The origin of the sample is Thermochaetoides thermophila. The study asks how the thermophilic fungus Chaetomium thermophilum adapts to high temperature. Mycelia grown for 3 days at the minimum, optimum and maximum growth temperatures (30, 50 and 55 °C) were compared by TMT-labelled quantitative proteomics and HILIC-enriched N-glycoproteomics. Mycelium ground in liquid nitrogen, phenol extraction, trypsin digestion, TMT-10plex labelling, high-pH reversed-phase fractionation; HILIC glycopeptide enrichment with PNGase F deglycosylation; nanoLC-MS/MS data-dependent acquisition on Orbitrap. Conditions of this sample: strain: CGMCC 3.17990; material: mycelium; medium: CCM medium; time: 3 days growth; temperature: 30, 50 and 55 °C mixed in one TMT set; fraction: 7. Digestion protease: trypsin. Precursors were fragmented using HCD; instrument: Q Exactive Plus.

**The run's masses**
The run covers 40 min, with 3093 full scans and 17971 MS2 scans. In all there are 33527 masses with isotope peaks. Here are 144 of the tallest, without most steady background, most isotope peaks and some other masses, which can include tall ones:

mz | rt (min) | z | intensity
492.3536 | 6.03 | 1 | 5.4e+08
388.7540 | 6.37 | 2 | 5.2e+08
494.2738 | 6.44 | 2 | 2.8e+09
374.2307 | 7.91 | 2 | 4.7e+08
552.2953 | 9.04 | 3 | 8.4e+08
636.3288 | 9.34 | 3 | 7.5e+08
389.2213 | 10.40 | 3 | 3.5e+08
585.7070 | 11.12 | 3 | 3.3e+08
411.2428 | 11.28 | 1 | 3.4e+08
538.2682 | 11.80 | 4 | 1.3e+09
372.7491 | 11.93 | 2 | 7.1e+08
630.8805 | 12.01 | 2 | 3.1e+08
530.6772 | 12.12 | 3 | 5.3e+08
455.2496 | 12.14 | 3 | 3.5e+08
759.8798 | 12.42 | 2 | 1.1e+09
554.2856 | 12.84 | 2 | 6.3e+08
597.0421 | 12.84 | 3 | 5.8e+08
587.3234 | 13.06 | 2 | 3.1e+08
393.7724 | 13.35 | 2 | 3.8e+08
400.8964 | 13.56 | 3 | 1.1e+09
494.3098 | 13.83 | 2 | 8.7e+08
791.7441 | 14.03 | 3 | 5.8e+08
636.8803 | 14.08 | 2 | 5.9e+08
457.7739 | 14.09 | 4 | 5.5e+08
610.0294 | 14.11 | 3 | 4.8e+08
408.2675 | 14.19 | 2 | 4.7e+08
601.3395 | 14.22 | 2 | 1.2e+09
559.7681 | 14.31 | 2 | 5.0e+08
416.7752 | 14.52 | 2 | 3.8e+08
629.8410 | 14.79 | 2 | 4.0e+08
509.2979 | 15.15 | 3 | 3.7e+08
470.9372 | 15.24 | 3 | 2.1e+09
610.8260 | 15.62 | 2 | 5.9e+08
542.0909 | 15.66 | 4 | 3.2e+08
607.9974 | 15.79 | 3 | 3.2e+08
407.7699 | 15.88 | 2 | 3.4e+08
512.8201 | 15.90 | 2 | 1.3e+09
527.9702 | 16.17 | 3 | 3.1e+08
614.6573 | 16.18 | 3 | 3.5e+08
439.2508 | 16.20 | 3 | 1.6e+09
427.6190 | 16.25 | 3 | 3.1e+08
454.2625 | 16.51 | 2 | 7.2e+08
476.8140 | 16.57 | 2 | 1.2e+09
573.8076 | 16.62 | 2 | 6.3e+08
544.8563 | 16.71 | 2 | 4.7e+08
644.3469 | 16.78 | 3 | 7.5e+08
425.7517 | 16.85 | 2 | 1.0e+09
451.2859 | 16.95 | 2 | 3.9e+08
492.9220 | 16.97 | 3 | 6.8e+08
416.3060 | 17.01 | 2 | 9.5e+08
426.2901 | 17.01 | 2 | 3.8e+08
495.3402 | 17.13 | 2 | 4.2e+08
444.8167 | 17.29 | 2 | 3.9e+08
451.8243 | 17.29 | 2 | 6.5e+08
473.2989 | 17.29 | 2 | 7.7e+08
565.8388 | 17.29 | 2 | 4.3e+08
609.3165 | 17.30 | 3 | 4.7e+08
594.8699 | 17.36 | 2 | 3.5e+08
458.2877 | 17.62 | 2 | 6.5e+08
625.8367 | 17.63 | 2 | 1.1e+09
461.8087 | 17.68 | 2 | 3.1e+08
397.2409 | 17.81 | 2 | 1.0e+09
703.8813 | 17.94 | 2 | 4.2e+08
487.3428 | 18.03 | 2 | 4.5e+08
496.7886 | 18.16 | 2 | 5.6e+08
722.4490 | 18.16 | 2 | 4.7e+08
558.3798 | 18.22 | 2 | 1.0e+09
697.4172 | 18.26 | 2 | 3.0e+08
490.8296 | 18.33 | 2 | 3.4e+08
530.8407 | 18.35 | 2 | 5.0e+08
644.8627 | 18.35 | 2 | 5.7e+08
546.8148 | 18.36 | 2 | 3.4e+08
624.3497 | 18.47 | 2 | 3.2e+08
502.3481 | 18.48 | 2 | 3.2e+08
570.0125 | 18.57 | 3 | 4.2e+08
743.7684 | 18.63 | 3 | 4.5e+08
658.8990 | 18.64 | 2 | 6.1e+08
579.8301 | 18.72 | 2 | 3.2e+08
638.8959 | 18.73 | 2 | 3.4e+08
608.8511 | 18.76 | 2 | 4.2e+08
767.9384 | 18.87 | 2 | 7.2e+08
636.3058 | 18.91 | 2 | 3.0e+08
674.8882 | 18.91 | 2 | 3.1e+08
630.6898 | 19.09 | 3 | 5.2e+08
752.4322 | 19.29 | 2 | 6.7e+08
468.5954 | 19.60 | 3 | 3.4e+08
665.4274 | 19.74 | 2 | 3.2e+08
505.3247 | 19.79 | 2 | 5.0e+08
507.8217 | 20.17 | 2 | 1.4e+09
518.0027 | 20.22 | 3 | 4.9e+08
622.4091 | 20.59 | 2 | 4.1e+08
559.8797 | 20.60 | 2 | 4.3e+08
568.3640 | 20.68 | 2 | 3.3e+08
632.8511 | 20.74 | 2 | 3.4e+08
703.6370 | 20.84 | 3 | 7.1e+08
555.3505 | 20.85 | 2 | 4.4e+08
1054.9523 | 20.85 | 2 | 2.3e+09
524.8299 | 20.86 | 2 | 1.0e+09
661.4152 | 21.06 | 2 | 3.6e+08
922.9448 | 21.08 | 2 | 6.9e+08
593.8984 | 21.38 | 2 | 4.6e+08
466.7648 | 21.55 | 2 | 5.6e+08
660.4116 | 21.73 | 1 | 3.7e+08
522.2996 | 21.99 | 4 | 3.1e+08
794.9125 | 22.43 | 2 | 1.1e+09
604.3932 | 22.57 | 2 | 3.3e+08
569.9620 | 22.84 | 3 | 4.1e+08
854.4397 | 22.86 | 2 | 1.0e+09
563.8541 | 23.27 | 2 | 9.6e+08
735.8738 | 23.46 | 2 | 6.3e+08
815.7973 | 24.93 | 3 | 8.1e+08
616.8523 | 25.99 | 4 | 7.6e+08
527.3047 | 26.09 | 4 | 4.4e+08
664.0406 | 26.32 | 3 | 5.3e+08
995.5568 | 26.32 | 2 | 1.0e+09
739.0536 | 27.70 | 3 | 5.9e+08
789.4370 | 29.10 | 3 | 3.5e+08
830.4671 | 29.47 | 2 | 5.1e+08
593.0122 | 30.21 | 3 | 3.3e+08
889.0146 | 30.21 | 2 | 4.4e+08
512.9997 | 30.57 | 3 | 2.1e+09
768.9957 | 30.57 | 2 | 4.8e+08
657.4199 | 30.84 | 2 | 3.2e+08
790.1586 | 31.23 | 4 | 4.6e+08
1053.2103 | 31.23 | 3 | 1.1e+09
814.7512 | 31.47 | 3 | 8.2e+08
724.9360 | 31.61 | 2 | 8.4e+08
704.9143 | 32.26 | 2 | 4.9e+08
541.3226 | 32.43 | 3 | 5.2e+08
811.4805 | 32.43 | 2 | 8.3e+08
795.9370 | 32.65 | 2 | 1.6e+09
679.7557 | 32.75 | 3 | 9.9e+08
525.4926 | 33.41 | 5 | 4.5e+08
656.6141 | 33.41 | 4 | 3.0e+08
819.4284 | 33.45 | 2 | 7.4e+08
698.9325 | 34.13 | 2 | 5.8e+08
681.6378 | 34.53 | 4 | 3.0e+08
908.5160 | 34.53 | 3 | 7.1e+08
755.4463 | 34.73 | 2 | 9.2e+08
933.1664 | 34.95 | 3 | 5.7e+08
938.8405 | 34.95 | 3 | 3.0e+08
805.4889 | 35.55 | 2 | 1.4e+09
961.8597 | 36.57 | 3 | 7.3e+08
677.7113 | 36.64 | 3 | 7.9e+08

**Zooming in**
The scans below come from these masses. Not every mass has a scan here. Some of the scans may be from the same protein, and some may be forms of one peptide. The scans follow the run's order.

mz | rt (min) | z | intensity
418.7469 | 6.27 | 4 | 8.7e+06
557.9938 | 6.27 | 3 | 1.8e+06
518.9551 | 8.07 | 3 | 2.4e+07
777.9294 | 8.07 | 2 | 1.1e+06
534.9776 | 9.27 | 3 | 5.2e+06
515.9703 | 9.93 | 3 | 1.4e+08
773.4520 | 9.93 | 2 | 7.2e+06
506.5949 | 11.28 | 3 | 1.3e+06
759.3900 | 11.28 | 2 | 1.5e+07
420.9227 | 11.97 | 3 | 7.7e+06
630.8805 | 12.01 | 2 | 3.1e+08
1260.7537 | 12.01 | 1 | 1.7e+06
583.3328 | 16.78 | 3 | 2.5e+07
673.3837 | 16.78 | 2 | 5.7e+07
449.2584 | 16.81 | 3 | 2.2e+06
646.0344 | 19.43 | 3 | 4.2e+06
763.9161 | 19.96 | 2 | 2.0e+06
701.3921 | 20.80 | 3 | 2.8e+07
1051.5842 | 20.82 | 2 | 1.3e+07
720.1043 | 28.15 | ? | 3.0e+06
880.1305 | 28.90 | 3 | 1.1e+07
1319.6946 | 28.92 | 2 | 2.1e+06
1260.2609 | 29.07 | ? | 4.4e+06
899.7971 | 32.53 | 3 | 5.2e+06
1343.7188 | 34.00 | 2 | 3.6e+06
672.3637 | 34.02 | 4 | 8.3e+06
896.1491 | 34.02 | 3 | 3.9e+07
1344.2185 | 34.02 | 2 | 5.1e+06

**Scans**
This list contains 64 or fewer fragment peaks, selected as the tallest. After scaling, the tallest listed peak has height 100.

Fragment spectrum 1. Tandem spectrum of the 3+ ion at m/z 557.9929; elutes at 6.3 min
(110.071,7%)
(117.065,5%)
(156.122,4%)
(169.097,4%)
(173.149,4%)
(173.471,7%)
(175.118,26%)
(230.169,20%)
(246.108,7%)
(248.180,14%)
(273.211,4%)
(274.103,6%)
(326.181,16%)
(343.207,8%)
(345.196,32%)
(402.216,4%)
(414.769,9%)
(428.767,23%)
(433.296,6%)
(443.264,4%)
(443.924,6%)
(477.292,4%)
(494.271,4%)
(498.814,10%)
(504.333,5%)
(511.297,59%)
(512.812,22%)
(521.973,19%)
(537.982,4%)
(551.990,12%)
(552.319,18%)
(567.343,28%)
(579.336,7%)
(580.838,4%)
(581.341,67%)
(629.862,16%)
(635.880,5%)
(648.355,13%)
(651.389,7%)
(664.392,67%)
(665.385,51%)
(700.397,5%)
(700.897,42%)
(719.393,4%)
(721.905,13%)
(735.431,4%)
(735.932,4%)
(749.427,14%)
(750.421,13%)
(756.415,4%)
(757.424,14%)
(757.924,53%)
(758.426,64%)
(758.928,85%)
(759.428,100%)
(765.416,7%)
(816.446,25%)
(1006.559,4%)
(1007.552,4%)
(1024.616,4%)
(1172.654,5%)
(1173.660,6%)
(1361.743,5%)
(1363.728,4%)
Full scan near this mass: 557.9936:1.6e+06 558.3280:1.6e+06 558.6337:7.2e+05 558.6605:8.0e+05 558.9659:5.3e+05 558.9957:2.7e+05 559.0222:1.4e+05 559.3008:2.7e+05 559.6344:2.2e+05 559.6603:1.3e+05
Peptide: (tmt)-DGPK(tmt)PAHPAPAR (prob. 99%)
Peak assignments: 175.12 -> y(1); 343.21 -> y(3); 511.30 -> y(5); 648.36 -> y(6); 719.39 -> y(7); 816.45 -> y(8); 635.88 -> y(10) 2+; 664.39 -> y(11) 2+; 443.26 -> y(11) 3+; 345.20 -> b(1); 402.22 -> b(2); 428.77 -> b(4) 2+; 477.29 -> b(5) 2+; 1024.62 -> b(6); 512.81 -> b(6) 2+; 581.34 -> b(7) 2+; 629.86 -> b(8) 2+; 665.39 -> b(9) 2+; 749.43 -> b(11) 2+; 326.18 -> y(3)-NH3; 494.27 -> y(5)-NH3; 551.99 -> parent-H2O 3+; 552.32 -> parent-NH3 3+; 169.10 -> internal-PA; 110.07 -> immonium H; 230.17 -> tag ion

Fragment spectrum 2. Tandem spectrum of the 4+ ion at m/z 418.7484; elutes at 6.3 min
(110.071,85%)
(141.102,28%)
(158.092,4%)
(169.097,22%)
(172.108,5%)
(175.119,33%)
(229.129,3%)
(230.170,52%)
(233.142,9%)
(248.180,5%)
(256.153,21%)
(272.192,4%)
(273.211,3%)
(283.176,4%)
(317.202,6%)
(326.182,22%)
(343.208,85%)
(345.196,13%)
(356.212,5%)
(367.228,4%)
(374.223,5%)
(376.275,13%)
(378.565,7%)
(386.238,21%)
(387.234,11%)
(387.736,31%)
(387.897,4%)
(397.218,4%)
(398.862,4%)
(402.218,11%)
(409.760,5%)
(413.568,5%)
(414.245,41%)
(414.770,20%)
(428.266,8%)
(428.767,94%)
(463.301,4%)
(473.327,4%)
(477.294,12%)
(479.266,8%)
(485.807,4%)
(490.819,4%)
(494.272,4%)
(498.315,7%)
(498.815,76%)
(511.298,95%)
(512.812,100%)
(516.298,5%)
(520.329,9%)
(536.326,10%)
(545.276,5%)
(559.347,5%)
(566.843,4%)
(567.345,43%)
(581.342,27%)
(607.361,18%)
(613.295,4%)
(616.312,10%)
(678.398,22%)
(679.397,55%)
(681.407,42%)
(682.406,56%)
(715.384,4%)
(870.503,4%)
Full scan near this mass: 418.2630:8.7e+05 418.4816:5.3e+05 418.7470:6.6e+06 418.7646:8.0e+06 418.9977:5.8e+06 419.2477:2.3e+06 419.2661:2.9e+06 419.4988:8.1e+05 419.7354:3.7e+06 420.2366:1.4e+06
The same neutral mass as scan 1, in a different charge state and at about the same time. The peaks in common include scan 1's b(2), b(4) 2+, b(5) 2+, b(6) 2+, b(7) 2+, y(1), y(3) and y(5).
Peptide: (tmt)-DGPK(tmt)PAHPAPAR (prob. 99%)
Peak assignments: 175.12 -> y(1); 343.21 -> y(3); 172.11 -> y(3) 2+; 414.25 -> y(4); 511.30 -> y(5); 256.15 -> y(5) 2+; 345.20 -> b(1); 402.22 -> b(2); 428.77 -> b(4) 2+; 477.29 -> b(5) 2+; 512.81 -> b(6) 2+; 581.34 -> b(7) 2+; 387.90 -> b(7) 3+; 158.09 -> y(1)-NH3; 229.13 -> y(2)-NH3; 326.18 -> y(3)-NH3; 397.22 -> y(4)-NH3; 494.27 -> y(5)-NH3; 317.20 -> a(1); 374.22 -> a(2); 141.10 -> internal-PA-CO; 169.10 -> internal-PA; 110.07 -> immonium H; 230.17 -> tag ion

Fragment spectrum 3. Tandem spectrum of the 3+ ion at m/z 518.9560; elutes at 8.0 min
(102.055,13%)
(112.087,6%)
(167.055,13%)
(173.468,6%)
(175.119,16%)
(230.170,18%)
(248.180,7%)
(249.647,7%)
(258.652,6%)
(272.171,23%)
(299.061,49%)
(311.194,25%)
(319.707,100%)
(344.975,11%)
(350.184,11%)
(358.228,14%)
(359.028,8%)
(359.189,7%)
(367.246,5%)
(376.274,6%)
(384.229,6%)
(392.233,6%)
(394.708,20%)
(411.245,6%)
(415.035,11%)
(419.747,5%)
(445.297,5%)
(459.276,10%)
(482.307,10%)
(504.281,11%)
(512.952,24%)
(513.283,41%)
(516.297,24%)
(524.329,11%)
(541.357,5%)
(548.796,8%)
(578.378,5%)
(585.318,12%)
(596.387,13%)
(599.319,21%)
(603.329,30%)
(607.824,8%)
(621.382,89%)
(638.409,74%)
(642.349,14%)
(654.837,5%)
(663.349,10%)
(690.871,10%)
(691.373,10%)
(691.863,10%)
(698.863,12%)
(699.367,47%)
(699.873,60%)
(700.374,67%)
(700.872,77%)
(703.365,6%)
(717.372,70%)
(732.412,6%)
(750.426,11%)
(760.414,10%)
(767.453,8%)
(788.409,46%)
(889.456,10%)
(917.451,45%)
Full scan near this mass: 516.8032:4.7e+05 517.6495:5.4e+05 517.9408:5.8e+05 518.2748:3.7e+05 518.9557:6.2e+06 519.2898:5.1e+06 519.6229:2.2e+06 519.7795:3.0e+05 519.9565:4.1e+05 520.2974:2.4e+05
Peptide: (tmt)-QTGSNAEPLRPR (prob. 99%)
Peak assignments: 175.12 -> y(1); 272.17 -> y(2); 541.36 -> y(4); 638.41 -> y(5); 319.71 -> y(5) 2+; 767.45 -> y(6); 384.23 -> y(6) 2+; 419.75 -> y(7) 2+; 548.80 -> y(10) 2+; 599.32 -> y(11) 2+; 358.23 -> b(1); 459.28 -> b(2); 516.30 -> b(3); 603.33 -> b(4); 717.37 -> b(5); 788.41 -> b(6); 917.45 -> b(7); 642.35 -> b(10) 2+; 690.87 -> b(11) 2+; 411.25 -> y(3)-NH3; 524.33 -> y(4)-NH3; 621.38 -> y(5)-NH3; 311.19 -> y(5)-NH3 2+; 750.43 -> y(6)-NH3; 585.32 -> b(4)-H2O; 699.37 -> b(5)-H2O; 760.41 -> a(6); 889.46 -> a(7); 512.95 -> parent-H2O 3+; 513.28 -> parent-NH3 3+; 367.25 -> internal-PLR; 102.06 -> immonium E; 112.09 -> immonium R-NH3; 230.17 -> tag ion; 691.37 -> b(11) 2+ isotope

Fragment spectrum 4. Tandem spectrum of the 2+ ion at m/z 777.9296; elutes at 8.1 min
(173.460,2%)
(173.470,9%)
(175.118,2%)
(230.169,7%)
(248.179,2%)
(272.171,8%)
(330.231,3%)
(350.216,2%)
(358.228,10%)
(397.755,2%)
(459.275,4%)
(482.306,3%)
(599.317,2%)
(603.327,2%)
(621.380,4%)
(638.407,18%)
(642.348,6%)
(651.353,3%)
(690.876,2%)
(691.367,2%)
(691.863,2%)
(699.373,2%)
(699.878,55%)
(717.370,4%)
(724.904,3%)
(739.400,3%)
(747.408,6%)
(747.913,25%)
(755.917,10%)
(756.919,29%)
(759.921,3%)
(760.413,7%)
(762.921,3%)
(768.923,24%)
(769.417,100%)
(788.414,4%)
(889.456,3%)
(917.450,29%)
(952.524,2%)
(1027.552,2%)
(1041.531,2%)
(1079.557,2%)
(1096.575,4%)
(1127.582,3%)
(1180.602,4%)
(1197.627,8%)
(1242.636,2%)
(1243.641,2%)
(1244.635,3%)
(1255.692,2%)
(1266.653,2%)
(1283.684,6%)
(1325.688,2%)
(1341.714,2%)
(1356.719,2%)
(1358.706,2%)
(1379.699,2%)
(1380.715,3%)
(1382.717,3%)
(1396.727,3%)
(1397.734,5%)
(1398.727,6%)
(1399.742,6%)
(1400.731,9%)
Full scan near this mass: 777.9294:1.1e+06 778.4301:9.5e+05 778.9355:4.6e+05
Same neutral mass as scan 3, at another charge and at about the same time. Shared peaks include that scan's b(6), b(7), b(10) 2+, b(11) 2+, y(1), y(2), y(5) and y(11) 2+.
Peptide: (tmt)-QTGSNAEPLRPR (prob. 99%)
Peak assignments: 175.12 -> y(1); 272.17 -> y(2); 638.41 -> y(5); 952.52 -> y(8); 1096.58 -> y(10); 1197.63 -> y(11); 599.32 -> y(11) 2+; 358.23 -> b(1); 459.28 -> b(2); 603.33 -> b(4); 717.37 -> b(5); 788.41 -> b(6); 917.45 -> b(7); 1127.58 -> b(9); 1283.68 -> b(10); 642.35 -> b(10) 2+; 690.88 -> b(11) 2+; 621.38 -> y(5)-NH3; 1079.56 -> y(10)-NH3; 1180.60 -> y(11)-NH3; 1266.65 -> b(10)-NH3; 330.23 -> a(1); 760.41 -> a(6); 889.46 -> a(7); 1255.69 -> a(10); 768.92 -> parent-H2O 2+; 769.42 -> parent-NH3 2+; 230.17 -> tag ion

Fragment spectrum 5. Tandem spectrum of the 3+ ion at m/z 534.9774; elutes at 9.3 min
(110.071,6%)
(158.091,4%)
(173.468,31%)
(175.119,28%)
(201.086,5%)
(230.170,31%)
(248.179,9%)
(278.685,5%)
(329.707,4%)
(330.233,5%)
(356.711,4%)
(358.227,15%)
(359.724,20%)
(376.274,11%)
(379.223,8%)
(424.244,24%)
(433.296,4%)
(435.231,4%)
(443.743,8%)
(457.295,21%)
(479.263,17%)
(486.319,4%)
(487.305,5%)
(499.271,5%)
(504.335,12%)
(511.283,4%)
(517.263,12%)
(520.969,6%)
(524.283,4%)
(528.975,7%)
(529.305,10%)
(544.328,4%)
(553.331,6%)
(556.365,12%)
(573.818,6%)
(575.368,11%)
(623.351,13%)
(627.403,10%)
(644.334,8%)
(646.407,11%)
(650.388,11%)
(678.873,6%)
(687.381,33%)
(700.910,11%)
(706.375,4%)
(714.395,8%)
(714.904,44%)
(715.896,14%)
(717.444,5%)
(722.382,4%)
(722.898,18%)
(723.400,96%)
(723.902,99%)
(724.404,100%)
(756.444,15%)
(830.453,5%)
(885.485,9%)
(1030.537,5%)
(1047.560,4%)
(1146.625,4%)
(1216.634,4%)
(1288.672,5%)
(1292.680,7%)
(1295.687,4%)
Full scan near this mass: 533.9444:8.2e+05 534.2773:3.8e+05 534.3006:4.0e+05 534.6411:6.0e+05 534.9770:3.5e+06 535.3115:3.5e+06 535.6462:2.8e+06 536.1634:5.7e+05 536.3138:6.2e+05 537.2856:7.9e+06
Peptide: (tmt)-QVVAEEK(tmt)E(cam)R (prob. 70%); alternatively none of these (prob. 30%)
Peak assignments: 175.12 -> y(1); 359.72 -> y(3) 2+; 424.24 -> y(4) 2+; 1047.56 -> y(6); 524.28 -> y(6) 2+; 1146.63 -> y(7); 573.82 -> y(7) 2+; 623.35 -> y(8) 2+; 358.23 -> b(1); 457.30 -> b(2); 556.37 -> b(3); 627.40 -> b(4); 756.44 -> b(5); 885.49 -> b(6); 714.90 -> b(8) 2+; 158.09 -> y(1)-NH3; 830.45 -> y(4)-NH3; 1030.54 -> y(6)-NH3; 330.23 -> a(1); 528.98 -> parent-H2O 3+; 529.31 -> parent-NH3 3+; 687.38 -> internal-AEEK(tmt); 230.17 -> tag ion

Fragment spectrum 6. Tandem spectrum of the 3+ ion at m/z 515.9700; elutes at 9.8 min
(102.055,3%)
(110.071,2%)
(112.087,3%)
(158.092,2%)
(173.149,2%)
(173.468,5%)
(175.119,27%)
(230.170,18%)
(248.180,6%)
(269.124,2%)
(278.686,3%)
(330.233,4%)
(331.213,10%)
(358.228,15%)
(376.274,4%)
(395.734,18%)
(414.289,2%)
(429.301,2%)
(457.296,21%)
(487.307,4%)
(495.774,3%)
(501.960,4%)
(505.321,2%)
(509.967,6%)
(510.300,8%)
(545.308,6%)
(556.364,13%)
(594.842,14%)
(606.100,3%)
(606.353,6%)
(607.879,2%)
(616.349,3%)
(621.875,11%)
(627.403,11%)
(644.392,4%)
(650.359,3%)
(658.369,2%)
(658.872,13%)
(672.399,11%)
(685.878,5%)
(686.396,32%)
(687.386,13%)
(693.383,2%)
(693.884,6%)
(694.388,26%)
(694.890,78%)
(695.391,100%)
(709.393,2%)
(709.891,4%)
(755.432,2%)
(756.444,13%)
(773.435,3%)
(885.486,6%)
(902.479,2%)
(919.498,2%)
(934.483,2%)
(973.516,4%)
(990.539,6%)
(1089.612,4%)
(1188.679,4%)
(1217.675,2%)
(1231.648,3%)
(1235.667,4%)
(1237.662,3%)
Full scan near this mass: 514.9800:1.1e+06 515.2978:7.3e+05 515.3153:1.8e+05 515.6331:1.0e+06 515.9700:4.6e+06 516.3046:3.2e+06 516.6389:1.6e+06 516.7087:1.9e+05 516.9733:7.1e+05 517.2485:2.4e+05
Peptide: (tmt)-QVVAEEK(tmt)ER (prob. 99%)
Peak assignments: 175.12 -> y(1); 331.21 -> y(3) 2+; 395.73 -> y(4) 2+; 919.50 -> y(5); 990.54 -> y(6); 495.77 -> y(6) 2+; 1089.61 -> y(7); 545.31 -> y(7) 2+; 1188.68 -> y(8); 594.84 -> y(8) 2+; 358.23 -> b(1); 457.30 -> b(2); 556.36 -> b(3); 627.40 -> b(4); 756.44 -> b(5); 885.49 -> b(6); 621.88 -> b(7) 2+; 686.40 -> b(8) 2+; 158.09 -> y(1)-NH3; 644.39 -> y(3)-NH3; 773.44 -> y(4)-NH3; 902.48 -> y(5)-NH3; 973.52 -> y(6)-NH3; 330.23 -> a(1); 429.30 -> a(2); 509.97 -> parent-H2O 3+; 510.30 -> parent-NH3 3+; 487.31 -> internal-EK(tmt); 616.35 -> internal-EEK(tmt); 687.39 -> internal-AEEK(tmt); 102.06 -> immonium E; 112.09 -> immonium R-NH3; 230.17 -> tag ion

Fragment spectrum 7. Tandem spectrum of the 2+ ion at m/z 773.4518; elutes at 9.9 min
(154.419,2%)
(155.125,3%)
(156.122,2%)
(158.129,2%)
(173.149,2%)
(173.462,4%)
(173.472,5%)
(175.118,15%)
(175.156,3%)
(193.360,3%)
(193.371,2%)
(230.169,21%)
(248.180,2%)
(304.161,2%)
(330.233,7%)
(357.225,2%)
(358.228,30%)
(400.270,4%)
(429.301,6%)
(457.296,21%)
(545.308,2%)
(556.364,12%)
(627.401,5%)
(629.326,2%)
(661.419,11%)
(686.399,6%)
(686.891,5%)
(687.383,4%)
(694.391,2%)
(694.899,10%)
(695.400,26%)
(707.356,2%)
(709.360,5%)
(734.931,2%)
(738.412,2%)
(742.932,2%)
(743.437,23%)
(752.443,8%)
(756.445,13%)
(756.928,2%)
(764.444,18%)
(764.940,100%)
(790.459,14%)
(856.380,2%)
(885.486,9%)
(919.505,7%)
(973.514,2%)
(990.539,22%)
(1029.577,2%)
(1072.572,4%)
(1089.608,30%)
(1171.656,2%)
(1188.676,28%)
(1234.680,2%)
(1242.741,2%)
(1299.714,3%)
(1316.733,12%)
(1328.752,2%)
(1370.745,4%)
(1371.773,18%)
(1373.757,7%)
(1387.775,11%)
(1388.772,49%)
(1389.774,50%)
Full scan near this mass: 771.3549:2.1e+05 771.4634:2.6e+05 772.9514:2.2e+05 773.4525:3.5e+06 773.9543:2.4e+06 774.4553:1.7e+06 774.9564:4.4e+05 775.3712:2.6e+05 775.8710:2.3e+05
Same neutral mass as scan 6, at another charge and at about the same time. The peaks in common include that scan's b(6), b(8) 2+, y(1), y(5), y(6), y(7), y(7) 2+ and y(8).
Peptide: (tmt)-QVVAEEK(tmt)ER (prob. 99%)
Peak assignments: 175.12 -> y(1); 304.16 -> y(2); 661.42 -> y(3); 790.46 -> y(4); 919.51 -> y(5); 990.54 -> y(6); 1089.61 -> y(7); 545.31 -> y(7) 2+; 1188.68 -> y(8); 358.23 -> b(1); 457.30 -> b(2); 556.36 -> b(3); 627.40 -> b(4); 756.45 -> b(5); 885.49 -> b(6); 1242.74 -> b(7); 1371.77 -> b(8); 686.40 -> b(8) 2+; 973.51 -> y(6)-NH3; 1072.57 -> y(7)-NH3; 1171.66 -> y(8)-NH3; 330.23 -> a(1); 429.30 -> a(2); 764.44 -> parent-H2O 2+; 764.94 -> parent-NH3 2+; 687.38 -> internal-AEEK(tmt); 230.17 -> tag ion

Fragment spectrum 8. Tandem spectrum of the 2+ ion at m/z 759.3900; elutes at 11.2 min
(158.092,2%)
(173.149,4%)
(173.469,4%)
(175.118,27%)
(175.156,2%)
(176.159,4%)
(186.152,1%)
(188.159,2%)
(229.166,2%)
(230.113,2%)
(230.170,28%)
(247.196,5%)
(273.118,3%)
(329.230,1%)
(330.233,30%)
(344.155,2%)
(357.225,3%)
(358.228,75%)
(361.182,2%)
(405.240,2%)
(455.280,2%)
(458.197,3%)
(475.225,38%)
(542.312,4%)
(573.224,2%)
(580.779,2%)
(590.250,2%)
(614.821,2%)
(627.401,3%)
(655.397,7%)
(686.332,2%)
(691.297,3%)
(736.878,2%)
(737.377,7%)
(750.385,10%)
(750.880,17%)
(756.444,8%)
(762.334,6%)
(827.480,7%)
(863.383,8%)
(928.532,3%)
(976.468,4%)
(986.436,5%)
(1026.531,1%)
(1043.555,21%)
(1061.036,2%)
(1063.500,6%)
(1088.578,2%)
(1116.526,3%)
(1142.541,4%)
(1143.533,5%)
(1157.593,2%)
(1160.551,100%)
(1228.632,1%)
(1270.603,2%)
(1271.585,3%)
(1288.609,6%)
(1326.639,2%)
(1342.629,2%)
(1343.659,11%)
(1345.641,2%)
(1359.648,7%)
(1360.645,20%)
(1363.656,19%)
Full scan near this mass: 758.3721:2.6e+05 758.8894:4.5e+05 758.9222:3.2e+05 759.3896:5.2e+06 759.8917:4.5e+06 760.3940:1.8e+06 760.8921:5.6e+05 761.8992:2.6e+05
Peptide: (tmt)-QPSLTATDNADR (prob. 99%)
Peak assignments: 175.12 -> y(1); 361.18 -> y(3); 475.23 -> y(4); 590.25 -> y(5); 691.30 -> y(6); 762.33 -> y(7); 863.38 -> y(8); 976.47 -> y(9); 1063.50 -> y(10); 1160.55 -> y(11); 580.78 -> y(11) 2+; 358.23 -> b(1); 455.28 -> b(2); 542.31 -> b(3); 655.40 -> b(4); 756.44 -> b(5); 827.48 -> b(6); 928.53 -> b(7); 1043.56 -> b(8); 1157.59 -> b(9); 1228.63 -> b(10); 1343.66 -> b(11); 158.09 -> y(1)-NH3; 273.12 -> y(2)-NH3; 344.16 -> y(3)-NH3; 458.20 -> y(4)-NH3; 573.22 -> y(5)-NH3; 1142.54 -> y(11)-H2O; 1143.53 -> y(11)-NH3; 1026.53 -> b(8)-NH3; 1326.64 -> b(11)-NH3; 330.23 -> a(1); 627.40 -> a(4); 750.39 -> parent-H2O 2+; 750.88 -> parent-NH3 2+; 230.17 -> tag ion

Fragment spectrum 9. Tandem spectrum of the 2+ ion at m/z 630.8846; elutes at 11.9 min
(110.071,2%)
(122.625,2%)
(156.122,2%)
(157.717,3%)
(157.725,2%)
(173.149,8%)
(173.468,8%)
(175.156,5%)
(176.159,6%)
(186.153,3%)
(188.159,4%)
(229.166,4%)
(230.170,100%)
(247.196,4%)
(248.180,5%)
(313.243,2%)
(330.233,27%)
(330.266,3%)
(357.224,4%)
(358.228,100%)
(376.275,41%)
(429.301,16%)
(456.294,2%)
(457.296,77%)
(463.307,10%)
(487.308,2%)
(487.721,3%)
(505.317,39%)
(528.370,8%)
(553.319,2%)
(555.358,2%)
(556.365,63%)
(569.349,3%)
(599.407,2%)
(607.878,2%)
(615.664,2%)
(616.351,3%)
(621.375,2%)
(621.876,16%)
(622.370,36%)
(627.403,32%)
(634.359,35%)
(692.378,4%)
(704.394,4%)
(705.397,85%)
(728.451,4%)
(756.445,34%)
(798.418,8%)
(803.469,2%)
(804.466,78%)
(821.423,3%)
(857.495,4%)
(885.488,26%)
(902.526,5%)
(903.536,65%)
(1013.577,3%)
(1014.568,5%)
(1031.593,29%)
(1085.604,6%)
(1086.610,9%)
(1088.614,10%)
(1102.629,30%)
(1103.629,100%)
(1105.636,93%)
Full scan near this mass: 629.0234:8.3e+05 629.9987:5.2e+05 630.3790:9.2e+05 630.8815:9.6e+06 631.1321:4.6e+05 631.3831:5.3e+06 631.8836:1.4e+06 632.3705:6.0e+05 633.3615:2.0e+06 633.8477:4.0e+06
Relative to scan 6, this peptide measures about 285.13 Da lighter. The peaks in common include scan 6's b(1), b(2), b(3), b(4), b(5) and b(6). Shifted by that mass: scan 6's y(5) to 634.36 (y(3) here), y(6) to 705.40 (y(4) here), y(7) to 804.47 (y(5) here), y(8) to 903.54 (y(6) here).
Peptide: (tmt)-QVVAEEK(tmt) (prob. 90%)
Peak assignments: 376.28 -> y(1); 505.32 -> y(2); 634.36 -> y(3); 705.40 -> y(4); 804.47 -> y(5); 903.54 -> y(6); 358.23 -> b(1); 457.30 -> b(2); 556.37 -> b(3); 627.40 -> b(4); 756.45 -> b(5); 885.49 -> b(6); 487.31 -> y(2)-H2O; 616.35 -> y(3)-H2O; 330.23 -> a(1); 429.30 -> a(2); 528.37 -> a(3); 599.41 -> a(4); 728.45 -> a(5); 857.50 -> a(6); 621.88 -> parent-H2O 2+; 622.37 -> parent-NH3 2+; 230.17 -> tag ion

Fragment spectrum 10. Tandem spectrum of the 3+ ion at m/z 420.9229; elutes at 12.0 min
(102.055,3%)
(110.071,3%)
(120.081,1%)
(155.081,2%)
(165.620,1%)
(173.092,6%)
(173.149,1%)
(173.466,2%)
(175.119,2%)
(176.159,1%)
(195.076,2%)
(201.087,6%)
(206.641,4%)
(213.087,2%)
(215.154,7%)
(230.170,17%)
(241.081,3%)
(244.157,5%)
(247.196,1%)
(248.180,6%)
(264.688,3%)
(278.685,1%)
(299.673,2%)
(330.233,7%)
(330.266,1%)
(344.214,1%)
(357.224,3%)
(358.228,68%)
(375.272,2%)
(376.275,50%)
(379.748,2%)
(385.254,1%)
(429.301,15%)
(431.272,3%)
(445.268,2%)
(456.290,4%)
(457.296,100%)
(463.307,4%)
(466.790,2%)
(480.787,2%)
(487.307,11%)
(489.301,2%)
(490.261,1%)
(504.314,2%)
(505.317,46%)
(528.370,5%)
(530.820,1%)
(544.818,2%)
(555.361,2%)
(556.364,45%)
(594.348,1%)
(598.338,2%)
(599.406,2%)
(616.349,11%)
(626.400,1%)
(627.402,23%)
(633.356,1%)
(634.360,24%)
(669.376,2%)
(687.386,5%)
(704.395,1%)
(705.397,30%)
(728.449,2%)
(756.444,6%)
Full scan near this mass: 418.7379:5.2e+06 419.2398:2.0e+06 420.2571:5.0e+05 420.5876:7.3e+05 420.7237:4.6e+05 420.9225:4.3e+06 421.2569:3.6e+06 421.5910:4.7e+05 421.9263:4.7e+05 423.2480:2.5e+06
Same neutral mass as scan 9, at another charge and at about the same time. Shared peaks include scan 9's b(2), b(3), b(4), b(5), y(1), y(2), y(3) and y(4).
Peptide: (tmt)-QVVAEEK(tmt) (prob. 99%)
Peak assignments: 376.28 -> y(1); 505.32 -> y(2); 634.36 -> y(3); 705.40 -> y(4); 358.23 -> b(1); 457.30 -> b(2); 556.36 -> b(3); 627.40 -> b(4); 756.44 -> b(5); 487.31 -> y(2)-H2O; 244.16 -> y(2)-H2O 2+; 616.35 -> y(3)-H2O; 687.39 -> y(4)-H2O; 330.23 -> a(1); 429.30 -> a(2); 528.37 -> a(3); 599.41 -> a(4); 728.45 -> a(5); 173.09 -> internal-AE-CO; 201.09 -> internal-AE; 102.06 -> immonium E; 230.17 -> tag ion

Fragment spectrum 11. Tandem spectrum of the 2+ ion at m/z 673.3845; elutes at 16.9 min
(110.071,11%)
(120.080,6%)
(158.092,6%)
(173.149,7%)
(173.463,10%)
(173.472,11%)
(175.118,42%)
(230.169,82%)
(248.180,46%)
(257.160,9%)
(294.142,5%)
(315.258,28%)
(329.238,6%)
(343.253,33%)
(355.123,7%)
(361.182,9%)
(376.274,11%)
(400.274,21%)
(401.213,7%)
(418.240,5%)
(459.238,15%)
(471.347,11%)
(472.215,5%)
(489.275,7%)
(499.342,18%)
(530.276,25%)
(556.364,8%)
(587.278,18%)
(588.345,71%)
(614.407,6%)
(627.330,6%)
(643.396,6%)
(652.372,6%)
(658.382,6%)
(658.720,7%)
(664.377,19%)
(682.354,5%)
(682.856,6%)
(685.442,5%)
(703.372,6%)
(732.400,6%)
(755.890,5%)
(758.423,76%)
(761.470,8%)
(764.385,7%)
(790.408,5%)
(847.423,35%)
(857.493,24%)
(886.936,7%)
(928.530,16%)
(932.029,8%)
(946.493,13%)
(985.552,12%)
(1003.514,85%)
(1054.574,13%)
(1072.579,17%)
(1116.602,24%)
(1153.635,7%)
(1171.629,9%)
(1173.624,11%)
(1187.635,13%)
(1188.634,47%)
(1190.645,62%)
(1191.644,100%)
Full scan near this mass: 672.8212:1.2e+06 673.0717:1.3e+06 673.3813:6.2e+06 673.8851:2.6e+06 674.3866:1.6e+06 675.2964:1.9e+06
Peptide: (tmt)-IGVGSDVAGSVR (prob. 99%)
Peak assignments: 175.12 -> y(1); 418.24 -> y(4); 489.28 -> y(5); 588.35 -> y(6); 703.37 -> y(7); 790.41 -> y(8); 847.42 -> y(9); 946.49 -> y(10); 1003.51 -> y(11); 343.25 -> b(1); 400.27 -> b(2); 499.34 -> b(3); 556.36 -> b(4); 643.40 -> b(5); 758.42 -> b(6); 857.49 -> b(7); 928.53 -> b(8); 985.55 -> b(9); 1072.58 -> b(10); 158.09 -> y(1)-NH3; 257.16 -> y(2)-NH3; 401.21 -> y(4)-NH3; 1054.57 -> b(10)-H2O; 1153.64 -> b(11)-H2O; 315.26 -> a(1); 471.35 -> a(3); 664.38 -> parent-H2O 2+; 230.17 -> tag ion

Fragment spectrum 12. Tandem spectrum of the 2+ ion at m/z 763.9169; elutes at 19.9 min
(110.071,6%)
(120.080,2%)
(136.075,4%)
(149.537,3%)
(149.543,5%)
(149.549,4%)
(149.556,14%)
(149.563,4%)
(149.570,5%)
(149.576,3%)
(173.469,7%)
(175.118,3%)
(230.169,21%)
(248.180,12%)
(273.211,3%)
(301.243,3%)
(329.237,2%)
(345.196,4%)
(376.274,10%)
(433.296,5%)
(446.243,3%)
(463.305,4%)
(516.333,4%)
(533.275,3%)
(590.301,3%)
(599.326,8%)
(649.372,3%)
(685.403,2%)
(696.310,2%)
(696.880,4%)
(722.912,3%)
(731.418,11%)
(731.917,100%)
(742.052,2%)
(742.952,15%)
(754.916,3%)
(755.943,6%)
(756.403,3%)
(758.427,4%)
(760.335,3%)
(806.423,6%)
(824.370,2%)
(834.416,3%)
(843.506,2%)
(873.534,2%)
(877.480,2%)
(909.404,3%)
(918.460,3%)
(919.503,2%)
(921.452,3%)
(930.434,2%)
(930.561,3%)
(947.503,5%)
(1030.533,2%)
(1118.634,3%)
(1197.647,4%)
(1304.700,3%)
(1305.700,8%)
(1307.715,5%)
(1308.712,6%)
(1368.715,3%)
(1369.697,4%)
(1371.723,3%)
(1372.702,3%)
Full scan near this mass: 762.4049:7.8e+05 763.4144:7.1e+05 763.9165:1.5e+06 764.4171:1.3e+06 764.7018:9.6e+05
Peptide: (tmt)-DTSGPFLM(ox)GK(tmt) (prob. 90%)
Peak assignments: 376.27 -> y(1); 433.30 -> y(2); 345.20 -> b(1); 446.24 -> b(2); 533.28 -> b(3); 590.30 -> b(4); 834.42 -> b(6); 947.50 -> b(7); 516.33 -> y(3)-CH4SO; 873.53 -> y(6)-CH4SO; 930.56 -> y(7)-CH4SO; 1118.63 -> y(9)-CH4SO; 1030.53 -> b(8)-CH4SO; 806.42 -> a(6); 919.50 -> a(7); 731.92 -> parent-CH4SO 2+; 754.92 -> parent-H2O 2+; 120.08 -> immonium F; 230.17 -> tag ion

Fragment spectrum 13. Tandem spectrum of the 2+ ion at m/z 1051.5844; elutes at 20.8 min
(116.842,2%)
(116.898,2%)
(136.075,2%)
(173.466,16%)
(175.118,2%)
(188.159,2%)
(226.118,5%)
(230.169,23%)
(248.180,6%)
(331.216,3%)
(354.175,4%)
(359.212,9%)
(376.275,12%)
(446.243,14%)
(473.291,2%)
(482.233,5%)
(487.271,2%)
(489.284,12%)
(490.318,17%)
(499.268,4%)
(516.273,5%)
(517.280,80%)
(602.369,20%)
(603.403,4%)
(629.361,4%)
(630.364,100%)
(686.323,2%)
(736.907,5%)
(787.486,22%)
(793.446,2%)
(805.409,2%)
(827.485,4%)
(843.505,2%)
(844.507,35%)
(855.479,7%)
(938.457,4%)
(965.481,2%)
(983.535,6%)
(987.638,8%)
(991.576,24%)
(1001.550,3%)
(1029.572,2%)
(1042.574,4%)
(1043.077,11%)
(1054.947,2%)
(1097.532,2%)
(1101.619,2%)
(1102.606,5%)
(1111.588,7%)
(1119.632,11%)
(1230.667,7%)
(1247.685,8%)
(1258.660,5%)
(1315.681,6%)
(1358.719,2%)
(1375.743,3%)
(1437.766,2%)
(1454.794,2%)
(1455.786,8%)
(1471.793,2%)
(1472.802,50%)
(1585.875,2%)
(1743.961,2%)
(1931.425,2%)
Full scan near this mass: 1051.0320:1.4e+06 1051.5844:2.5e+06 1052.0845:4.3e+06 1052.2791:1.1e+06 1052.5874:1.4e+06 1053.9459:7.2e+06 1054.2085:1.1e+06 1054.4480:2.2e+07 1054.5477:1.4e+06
Peptide: (tmt)-ESAIPQQQFGPSINK(tmt) (prob. 99%)
Peak assignments: 376.28 -> y(1); 490.32 -> y(2); 603.40 -> y(3); 787.49 -> y(5); 844.51 -> y(6); 991.58 -> y(7); 1119.63 -> y(8); 1247.69 -> y(9); 1375.74 -> y(10); 1472.80 -> y(11); 736.91 -> y(11) 2+; 1585.88 -> y(12); 793.45 -> y(12) 2+; 1743.96 -> y(14); 359.21 -> b(1); 446.24 -> b(2); 517.28 -> b(3); 630.36 -> b(4); 855.48 -> b(6); 983.54 -> b(7); 1111.59 -> b(8); 1258.66 -> b(9); 1315.68 -> b(10); 473.29 -> y(2)-NH3; 827.49 -> y(6)-NH3; 1101.62 -> y(8)-H2O; 1102.61 -> y(8)-NH3; 1230.67 -> y(9)-NH3; 1358.72 -> y(10)-NH3; 1454.79 -> y(11)-H2O; 1455.79 -> y(11)-NH3; 499.27 -> b(3)-H2O; 331.22 -> a(1); 489.28 -> a(3); 602.37 -> a(4); 1042.57 -> parent-H2O 2+; 1043.08 -> parent-NH3 2+; 226.12 -> internal-PQ; 354.18 -> internal-PQQ; 482.23 -> internal-PQQQ; 686.32 -> internal-PQQQFG; 230.17 -> tag ion

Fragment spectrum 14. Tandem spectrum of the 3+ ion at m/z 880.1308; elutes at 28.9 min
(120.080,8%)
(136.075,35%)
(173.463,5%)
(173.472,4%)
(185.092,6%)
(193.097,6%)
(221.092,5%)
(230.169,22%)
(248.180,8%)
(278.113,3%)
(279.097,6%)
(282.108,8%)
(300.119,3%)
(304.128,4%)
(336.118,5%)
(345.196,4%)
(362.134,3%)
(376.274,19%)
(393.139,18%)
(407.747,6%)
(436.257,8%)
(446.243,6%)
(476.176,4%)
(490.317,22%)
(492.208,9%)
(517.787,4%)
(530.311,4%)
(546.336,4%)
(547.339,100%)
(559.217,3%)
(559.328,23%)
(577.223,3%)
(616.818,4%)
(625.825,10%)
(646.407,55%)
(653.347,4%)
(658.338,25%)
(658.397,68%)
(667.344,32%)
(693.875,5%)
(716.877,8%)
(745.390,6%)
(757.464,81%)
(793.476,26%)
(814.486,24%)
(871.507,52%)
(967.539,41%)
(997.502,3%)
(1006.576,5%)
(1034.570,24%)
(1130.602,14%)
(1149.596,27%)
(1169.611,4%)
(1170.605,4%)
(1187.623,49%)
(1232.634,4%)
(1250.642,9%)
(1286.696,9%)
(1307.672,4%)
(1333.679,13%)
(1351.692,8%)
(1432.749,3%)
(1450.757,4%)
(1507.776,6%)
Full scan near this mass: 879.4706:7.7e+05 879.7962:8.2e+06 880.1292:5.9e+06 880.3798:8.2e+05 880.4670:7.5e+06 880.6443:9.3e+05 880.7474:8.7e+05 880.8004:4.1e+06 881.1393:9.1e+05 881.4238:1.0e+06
Peptide: (tmt)-DTIVVGGYDTTVGYSSFVGNK(tmt) picked at isotope +1 (prob. 99%)
Peak assignments: 376.27 -> y(1); 490.32 -> y(2); 547.34 -> y(3); 646.41 -> y(4); 793.48 -> y(5); 967.54 -> y(7); 1130.60 -> y(8); 1187.62 -> y(9); 1286.70 -> y(10); 345.20 -> b(1); 446.24 -> b(2); 559.33 -> b(3); 658.40 -> b(4); 757.46 -> b(5); 814.49 -> b(6); 871.51 -> b(7); 1034.57 -> b(8); 1149.60 -> b(9); 1250.64 -> b(10); 1351.69 -> b(11); 1450.76 -> b(12); 1507.78 -> b(13); 530.31 -> y(3)-NH3; 1169.61 -> y(9)-H2O; 1170.61 -> y(9)-NH3; 1232.63 -> b(10)-H2O; 1333.68 -> b(11)-H2O; 1432.75 -> b(12)-H2O; 1006.58 -> a(8); 193.10 -> internal-GY-CO; 221.09 -> internal-GY; 278.11 -> internal-GGY; 279.10 -> internal-YD; 336.12 -> internal-GYD; 393.14 -> internal-GGYD; 120.08 -> immonium F; 136.08 -> immonium Y; 230.17 -> tag ion

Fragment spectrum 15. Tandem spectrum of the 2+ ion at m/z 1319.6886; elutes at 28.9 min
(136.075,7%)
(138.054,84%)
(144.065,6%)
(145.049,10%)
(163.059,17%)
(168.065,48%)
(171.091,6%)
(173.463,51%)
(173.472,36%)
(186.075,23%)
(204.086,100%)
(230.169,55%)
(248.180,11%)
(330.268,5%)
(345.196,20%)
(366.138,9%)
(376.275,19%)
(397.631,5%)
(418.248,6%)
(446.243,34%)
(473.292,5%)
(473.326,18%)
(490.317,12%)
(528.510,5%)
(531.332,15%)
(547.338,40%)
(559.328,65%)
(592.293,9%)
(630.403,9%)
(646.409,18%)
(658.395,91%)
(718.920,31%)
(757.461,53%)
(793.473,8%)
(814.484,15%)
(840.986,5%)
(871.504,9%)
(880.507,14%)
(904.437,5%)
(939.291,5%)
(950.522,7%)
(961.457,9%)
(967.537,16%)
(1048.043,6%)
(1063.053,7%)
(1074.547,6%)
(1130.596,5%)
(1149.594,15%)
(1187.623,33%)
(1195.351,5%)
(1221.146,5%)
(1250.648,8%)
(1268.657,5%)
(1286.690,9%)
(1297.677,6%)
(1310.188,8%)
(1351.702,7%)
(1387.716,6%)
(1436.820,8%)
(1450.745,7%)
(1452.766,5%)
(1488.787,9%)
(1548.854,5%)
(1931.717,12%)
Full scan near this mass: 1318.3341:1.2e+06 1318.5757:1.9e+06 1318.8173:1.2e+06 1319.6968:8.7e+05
Peptide: (tmt)-DTIVVGGYDTTVGYSSFVGNK(tmt) picked at isotope +1 (prob. 99%)
Peak assignments: 376.28 -> y(1); 490.32 -> y(2); 547.34 -> y(3); 646.41 -> y(4); 793.47 -> y(5); 880.51 -> y(6); 967.54 -> y(7); 1130.60 -> y(8); 1187.62 -> y(9); 1286.69 -> y(10); 1488.79 -> y(12); 345.20 -> b(1); 446.24 -> b(2); 559.33 -> b(3); 658.40 -> b(4); 757.46 -> b(5); 814.48 -> b(6); 871.50 -> b(7); 1149.59 -> b(9); 1250.65 -> b(10); 1351.70 -> b(11); 1450.75 -> b(12); 473.29 -> y(2)-NH3; 418.25 -> a(2); 531.33 -> a(3); 630.40 -> a(4); 1310.19 -> parent-H2O 2+; 136.08 -> immonium Y; 230.17 -> tag ion

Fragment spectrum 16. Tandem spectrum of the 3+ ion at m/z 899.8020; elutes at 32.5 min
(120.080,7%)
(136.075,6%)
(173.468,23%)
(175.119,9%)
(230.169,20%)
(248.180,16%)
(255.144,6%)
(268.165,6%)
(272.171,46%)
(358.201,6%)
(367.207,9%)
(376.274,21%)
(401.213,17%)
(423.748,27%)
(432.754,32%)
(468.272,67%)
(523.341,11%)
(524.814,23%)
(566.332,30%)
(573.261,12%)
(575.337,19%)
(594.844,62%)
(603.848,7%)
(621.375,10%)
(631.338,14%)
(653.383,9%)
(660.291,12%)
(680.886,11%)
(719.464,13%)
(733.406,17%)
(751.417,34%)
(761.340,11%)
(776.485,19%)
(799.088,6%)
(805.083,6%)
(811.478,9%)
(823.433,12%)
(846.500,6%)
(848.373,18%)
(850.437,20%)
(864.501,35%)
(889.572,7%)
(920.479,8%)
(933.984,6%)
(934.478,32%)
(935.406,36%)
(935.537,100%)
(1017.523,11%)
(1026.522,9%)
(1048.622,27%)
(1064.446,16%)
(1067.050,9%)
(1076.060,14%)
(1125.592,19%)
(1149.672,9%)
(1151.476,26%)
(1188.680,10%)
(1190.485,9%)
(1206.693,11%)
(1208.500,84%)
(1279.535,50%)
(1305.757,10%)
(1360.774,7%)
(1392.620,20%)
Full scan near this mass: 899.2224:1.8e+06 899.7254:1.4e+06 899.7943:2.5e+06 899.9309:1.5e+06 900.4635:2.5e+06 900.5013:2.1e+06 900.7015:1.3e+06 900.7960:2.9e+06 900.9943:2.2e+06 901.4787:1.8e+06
Peptide: (tmt)-FATTTLALTGVLAGSESSTSGDEPR (prob. 90%)
Peak assignments: 175.12 -> y(1); 272.17 -> y(2); 401.21 -> y(3); 573.26 -> y(5); 660.29 -> y(6); 761.34 -> y(7); 848.37 -> y(8); 935.41 -> y(9); 1064.45 -> y(10); 1151.48 -> y(11); 1208.50 -> y(12); 1279.54 -> y(13); 1392.62 -> y(14); 751.42 -> b(5); 864.50 -> b(6); 935.54 -> b(7); 1048.62 -> b(8); 1149.67 -> b(9); 1206.69 -> b(10); 1305.76 -> b(11); 255.14 -> y(2)-NH3; 1190.49 -> y(12)-H2O; 733.41 -> b(5)-H2O; 1188.68 -> b(10)-H2O; 120.08 -> immonium F; 230.17 -> tag ion

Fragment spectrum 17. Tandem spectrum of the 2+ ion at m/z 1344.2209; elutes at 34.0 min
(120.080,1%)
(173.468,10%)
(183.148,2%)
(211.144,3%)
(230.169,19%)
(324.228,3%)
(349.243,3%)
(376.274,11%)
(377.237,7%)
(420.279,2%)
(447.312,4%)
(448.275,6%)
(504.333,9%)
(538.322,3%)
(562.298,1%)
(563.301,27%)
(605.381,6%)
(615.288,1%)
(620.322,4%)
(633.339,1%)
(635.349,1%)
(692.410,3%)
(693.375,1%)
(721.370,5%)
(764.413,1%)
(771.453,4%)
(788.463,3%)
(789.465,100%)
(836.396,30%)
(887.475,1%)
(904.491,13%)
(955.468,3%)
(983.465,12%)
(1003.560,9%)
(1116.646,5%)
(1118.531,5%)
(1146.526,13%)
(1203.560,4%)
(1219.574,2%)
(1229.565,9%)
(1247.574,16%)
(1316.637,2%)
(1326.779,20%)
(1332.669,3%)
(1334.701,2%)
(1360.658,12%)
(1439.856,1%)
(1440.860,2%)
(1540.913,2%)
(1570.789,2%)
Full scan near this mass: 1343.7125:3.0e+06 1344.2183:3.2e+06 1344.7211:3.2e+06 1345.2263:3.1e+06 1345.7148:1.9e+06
Peptide: (tmt)-FADGTDFYTLPIIVDPSTGAK(tmt) picked at isotope +1 (prob. 99%)
Peak assignments: 376.27 -> y(1); 447.31 -> y(2); 504.33 -> y(3); 605.38 -> y(4); 692.41 -> y(5); 789.47 -> y(6); 904.49 -> y(7); 1003.56 -> y(8); 1116.65 -> y(9); 1326.78 -> y(11); 1439.86 -> y(12); 1540.91 -> y(13); 377.24 -> b(1); 448.28 -> b(2); 563.30 -> b(3); 620.32 -> b(4); 721.37 -> b(5); 836.40 -> b(6); 983.47 -> b(7); 1146.53 -> b(8); 1247.57 -> b(9); 1360.66 -> b(10); 1570.79 -> b(12); 771.45 -> y(6)-H2O; 1229.57 -> b(9)-H2O; 349.24 -> a(1); 420.28 -> a(2); 693.38 -> a(5); 955.47 -> a(7); 1118.53 -> a(8); 1219.57 -> a(9); 1332.67 -> a(10); 183.15 -> internal-LP-CO; 211.14 -> internal-LP; 324.23 -> internal-LPI; 538.32 -> internal-PIIVD; 120.08 -> immonium F; 230.17 -> tag ion; 1440.86 -> y(12) isotope

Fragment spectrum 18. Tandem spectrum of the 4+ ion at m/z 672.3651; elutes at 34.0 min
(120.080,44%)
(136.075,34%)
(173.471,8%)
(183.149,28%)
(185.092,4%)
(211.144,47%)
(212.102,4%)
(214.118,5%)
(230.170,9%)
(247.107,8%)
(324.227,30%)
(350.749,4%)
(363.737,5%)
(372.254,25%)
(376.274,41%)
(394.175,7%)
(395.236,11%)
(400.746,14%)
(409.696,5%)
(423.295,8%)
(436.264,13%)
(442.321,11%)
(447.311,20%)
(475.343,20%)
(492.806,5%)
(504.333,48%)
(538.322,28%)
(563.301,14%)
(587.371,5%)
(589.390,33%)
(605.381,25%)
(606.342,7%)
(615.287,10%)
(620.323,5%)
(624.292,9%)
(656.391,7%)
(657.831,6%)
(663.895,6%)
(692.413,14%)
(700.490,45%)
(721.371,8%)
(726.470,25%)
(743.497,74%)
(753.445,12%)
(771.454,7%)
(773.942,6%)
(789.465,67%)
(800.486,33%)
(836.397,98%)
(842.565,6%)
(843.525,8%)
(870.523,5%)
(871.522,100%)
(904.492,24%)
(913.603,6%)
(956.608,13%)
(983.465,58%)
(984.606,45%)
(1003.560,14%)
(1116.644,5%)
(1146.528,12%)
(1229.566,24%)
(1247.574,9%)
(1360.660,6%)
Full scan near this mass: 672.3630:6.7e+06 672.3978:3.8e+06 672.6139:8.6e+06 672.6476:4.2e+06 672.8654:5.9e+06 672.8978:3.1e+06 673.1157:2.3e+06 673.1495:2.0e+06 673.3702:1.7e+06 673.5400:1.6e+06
Peptide: (tmt)-FADGTDFYTLPIIVDPSTGAK(tmt) (prob. 99%)
Peak assignments: 376.27 -> y(1); 447.31 -> y(2); 504.33 -> y(3); 605.38 -> y(4); 692.41 -> y(5); 789.47 -> y(6); 395.24 -> y(6) 2+; 904.49 -> y(7); 1003.56 -> y(8); 1116.64 -> y(9); 663.90 -> y(11) 2+; 563.30 -> b(3); 620.32 -> b(4); 721.37 -> b(5); 836.40 -> b(6); 983.47 -> b(7); 1146.53 -> b(8); 1247.57 -> b(9); 1360.66 -> b(10); 587.37 -> y(4)-H2O; 771.45 -> y(6)-H2O; 1229.57 -> b(9)-H2O; 183.15 -> internal-LP-CO; 185.09 -> internal-PS; 211.14 -> internal-LP; 324.23 -> internal-LPI; 423.30 -> internal-PIIV; 538.32 -> internal-PIIVD; 120.08 -> immonium F; 136.08 -> immonium Y; 230.17 -> tag ion

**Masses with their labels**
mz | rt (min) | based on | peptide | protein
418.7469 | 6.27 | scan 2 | (tmt)-DGPK(tmt)PAHPAPAR | Translin-like protein (G0SAU2)
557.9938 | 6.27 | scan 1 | (tmt)-DGPK(tmt)PAHPAPAR | Translin-like protein (G0SAU2)
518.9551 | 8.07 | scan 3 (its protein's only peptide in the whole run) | (tmt)-QTGSNAEPLRPR | U1 small nuclear ribonucleoprotein 70 kDa-like protein (G0S615) (rests on one peptide)
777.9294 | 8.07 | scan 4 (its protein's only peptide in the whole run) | (tmt)-QTGSNAEPLRPR | U1 small nuclear ribonucleoprotein 70 kDa-like protein (G0S615) (rests on one peptide)
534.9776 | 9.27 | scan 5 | (tmt)-QVVAEEK(tmt)E(cam)R (uncertain) | Cytochrome b-c1 complex subunit 7 (G0SEF3), if the peptide is right
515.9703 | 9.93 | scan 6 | (tmt)-QVVAEEK(tmt)ER | Cytochrome b-c1 complex subunit 7 (G0SEF3)
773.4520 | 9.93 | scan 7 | (tmt)-QVVAEEK(tmt)ER | Cytochrome b-c1 complex subunit 7 (G0SEF3)
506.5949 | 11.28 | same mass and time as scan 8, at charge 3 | (tmt)-QPSLTATDNADR | Putative ubiquitin binding protein (G0RZS8)
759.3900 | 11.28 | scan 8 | (tmt)-QPSLTATDNADR | Putative ubiquitin binding protein (G0RZS8)
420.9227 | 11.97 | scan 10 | (tmt)-QVVAEEK(tmt) | Cytochrome b-c1 complex subunit 7 (G0SEF3)
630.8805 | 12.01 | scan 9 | (tmt)-QVVAEEK(tmt) | Cytochrome b-c1 complex subunit 7 (G0SEF3)
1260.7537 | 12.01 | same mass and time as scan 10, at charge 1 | (tmt)-QVVAEEK(tmt) | Cytochrome b-c1 complex subunit 7 (G0SEF3)
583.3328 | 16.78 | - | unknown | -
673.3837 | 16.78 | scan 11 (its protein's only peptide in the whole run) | (tmt)-IGVGSDVAGSVR | amidase (G0SD75) (rests on one peptide)
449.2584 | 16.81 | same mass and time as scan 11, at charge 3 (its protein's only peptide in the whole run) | (tmt)-IGVGSDVAGSVR | amidase (G0SD75) (rests on one peptide)
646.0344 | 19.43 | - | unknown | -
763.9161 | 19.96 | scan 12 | (tmt)-DTSGPFLM(ox)GK(tmt) | GST N-terminal domain-containing protein (G0SH75)
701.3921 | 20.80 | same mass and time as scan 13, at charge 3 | (tmt)-ESAIPQQQFGPSINK(tmt) | Putative ubiquitin binding protein (G0RZS8)
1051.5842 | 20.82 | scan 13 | (tmt)-ESAIPQQQFGPSINK(tmt) | Putative ubiquitin binding protein (G0RZS8)
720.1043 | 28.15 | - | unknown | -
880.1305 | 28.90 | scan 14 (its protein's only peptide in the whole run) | (tmt)-DTIVVGGYDTTVGYSSFVGNK(tmt) picked at isotope +1 | amidase (G0SD75) (rests on one peptide)
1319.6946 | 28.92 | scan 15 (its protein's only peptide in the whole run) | (tmt)-DTIVVGGYDTTVGYSSFVGNK(tmt) picked at isotope +1 | amidase (G0SD75) (rests on one peptide)
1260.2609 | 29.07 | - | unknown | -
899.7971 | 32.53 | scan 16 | (tmt)-FATTTLALTGVLAGSESSTSGDEPR | Translin-like protein (G0SAU2)
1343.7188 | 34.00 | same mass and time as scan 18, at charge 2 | (tmt)-FADGTDFYTLPIIVDPSTGAK(tmt) | GST N-terminal domain-containing protein (G0SH75)
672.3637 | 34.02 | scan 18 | (tmt)-FADGTDFYTLPIIVDPSTGAK(tmt) | GST N-terminal domain-containing protein (G0SH75)
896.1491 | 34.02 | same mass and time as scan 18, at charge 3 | (tmt)-FADGTDFYTLPIIVDPSTGAK(tmt) | GST N-terminal domain-containing protein (G0SH75)
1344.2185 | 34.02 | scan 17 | (tmt)-FADGTDFYTLPIIVDPSTGAK(tmt) picked at isotope +1 | GST N-terminal domain-containing protein (G0SH75)

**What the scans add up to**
- Scans 1, 2 and 16: 2 peptides of Translin-like protein (CTHT_0047790, G0SAU2, Chaetomium thermophilum). These scans cover residues 15-26 and 209-233 of its 307 residues.
- Scans 6, 7, 9 and 10: 2 peptides of Cytochrome b-c1 complex subunit 7 (CTHT_0063540, G0SEF3, Chaetomium thermophilum). These scans cover residues 106-114 of its 129 residues. Scan 5 may belong here too.
- Scans 8 and 13: 2 peptides of Putative ubiquitin binding protein (CTHT_0004050, G0RZS8, Chaetomium thermophilum). These scans cover residues 92-103 and 336-350 of its 803 residues.
- Scans 11, 14 and 15: 2 peptides of amidase (CTHT_0059210, G0SD75, Chaetomium thermophilum). These scans cover residues 119-139 and 207-218 of its 561 residues.
- Scans 12, 17 and 18: 2 peptides of GST N-terminal domain-containing protein (CTHT_0068990, G0SH75, Chaetomium thermophilum). These scans cover residues 68-88 and 219-228 of its 278 residues.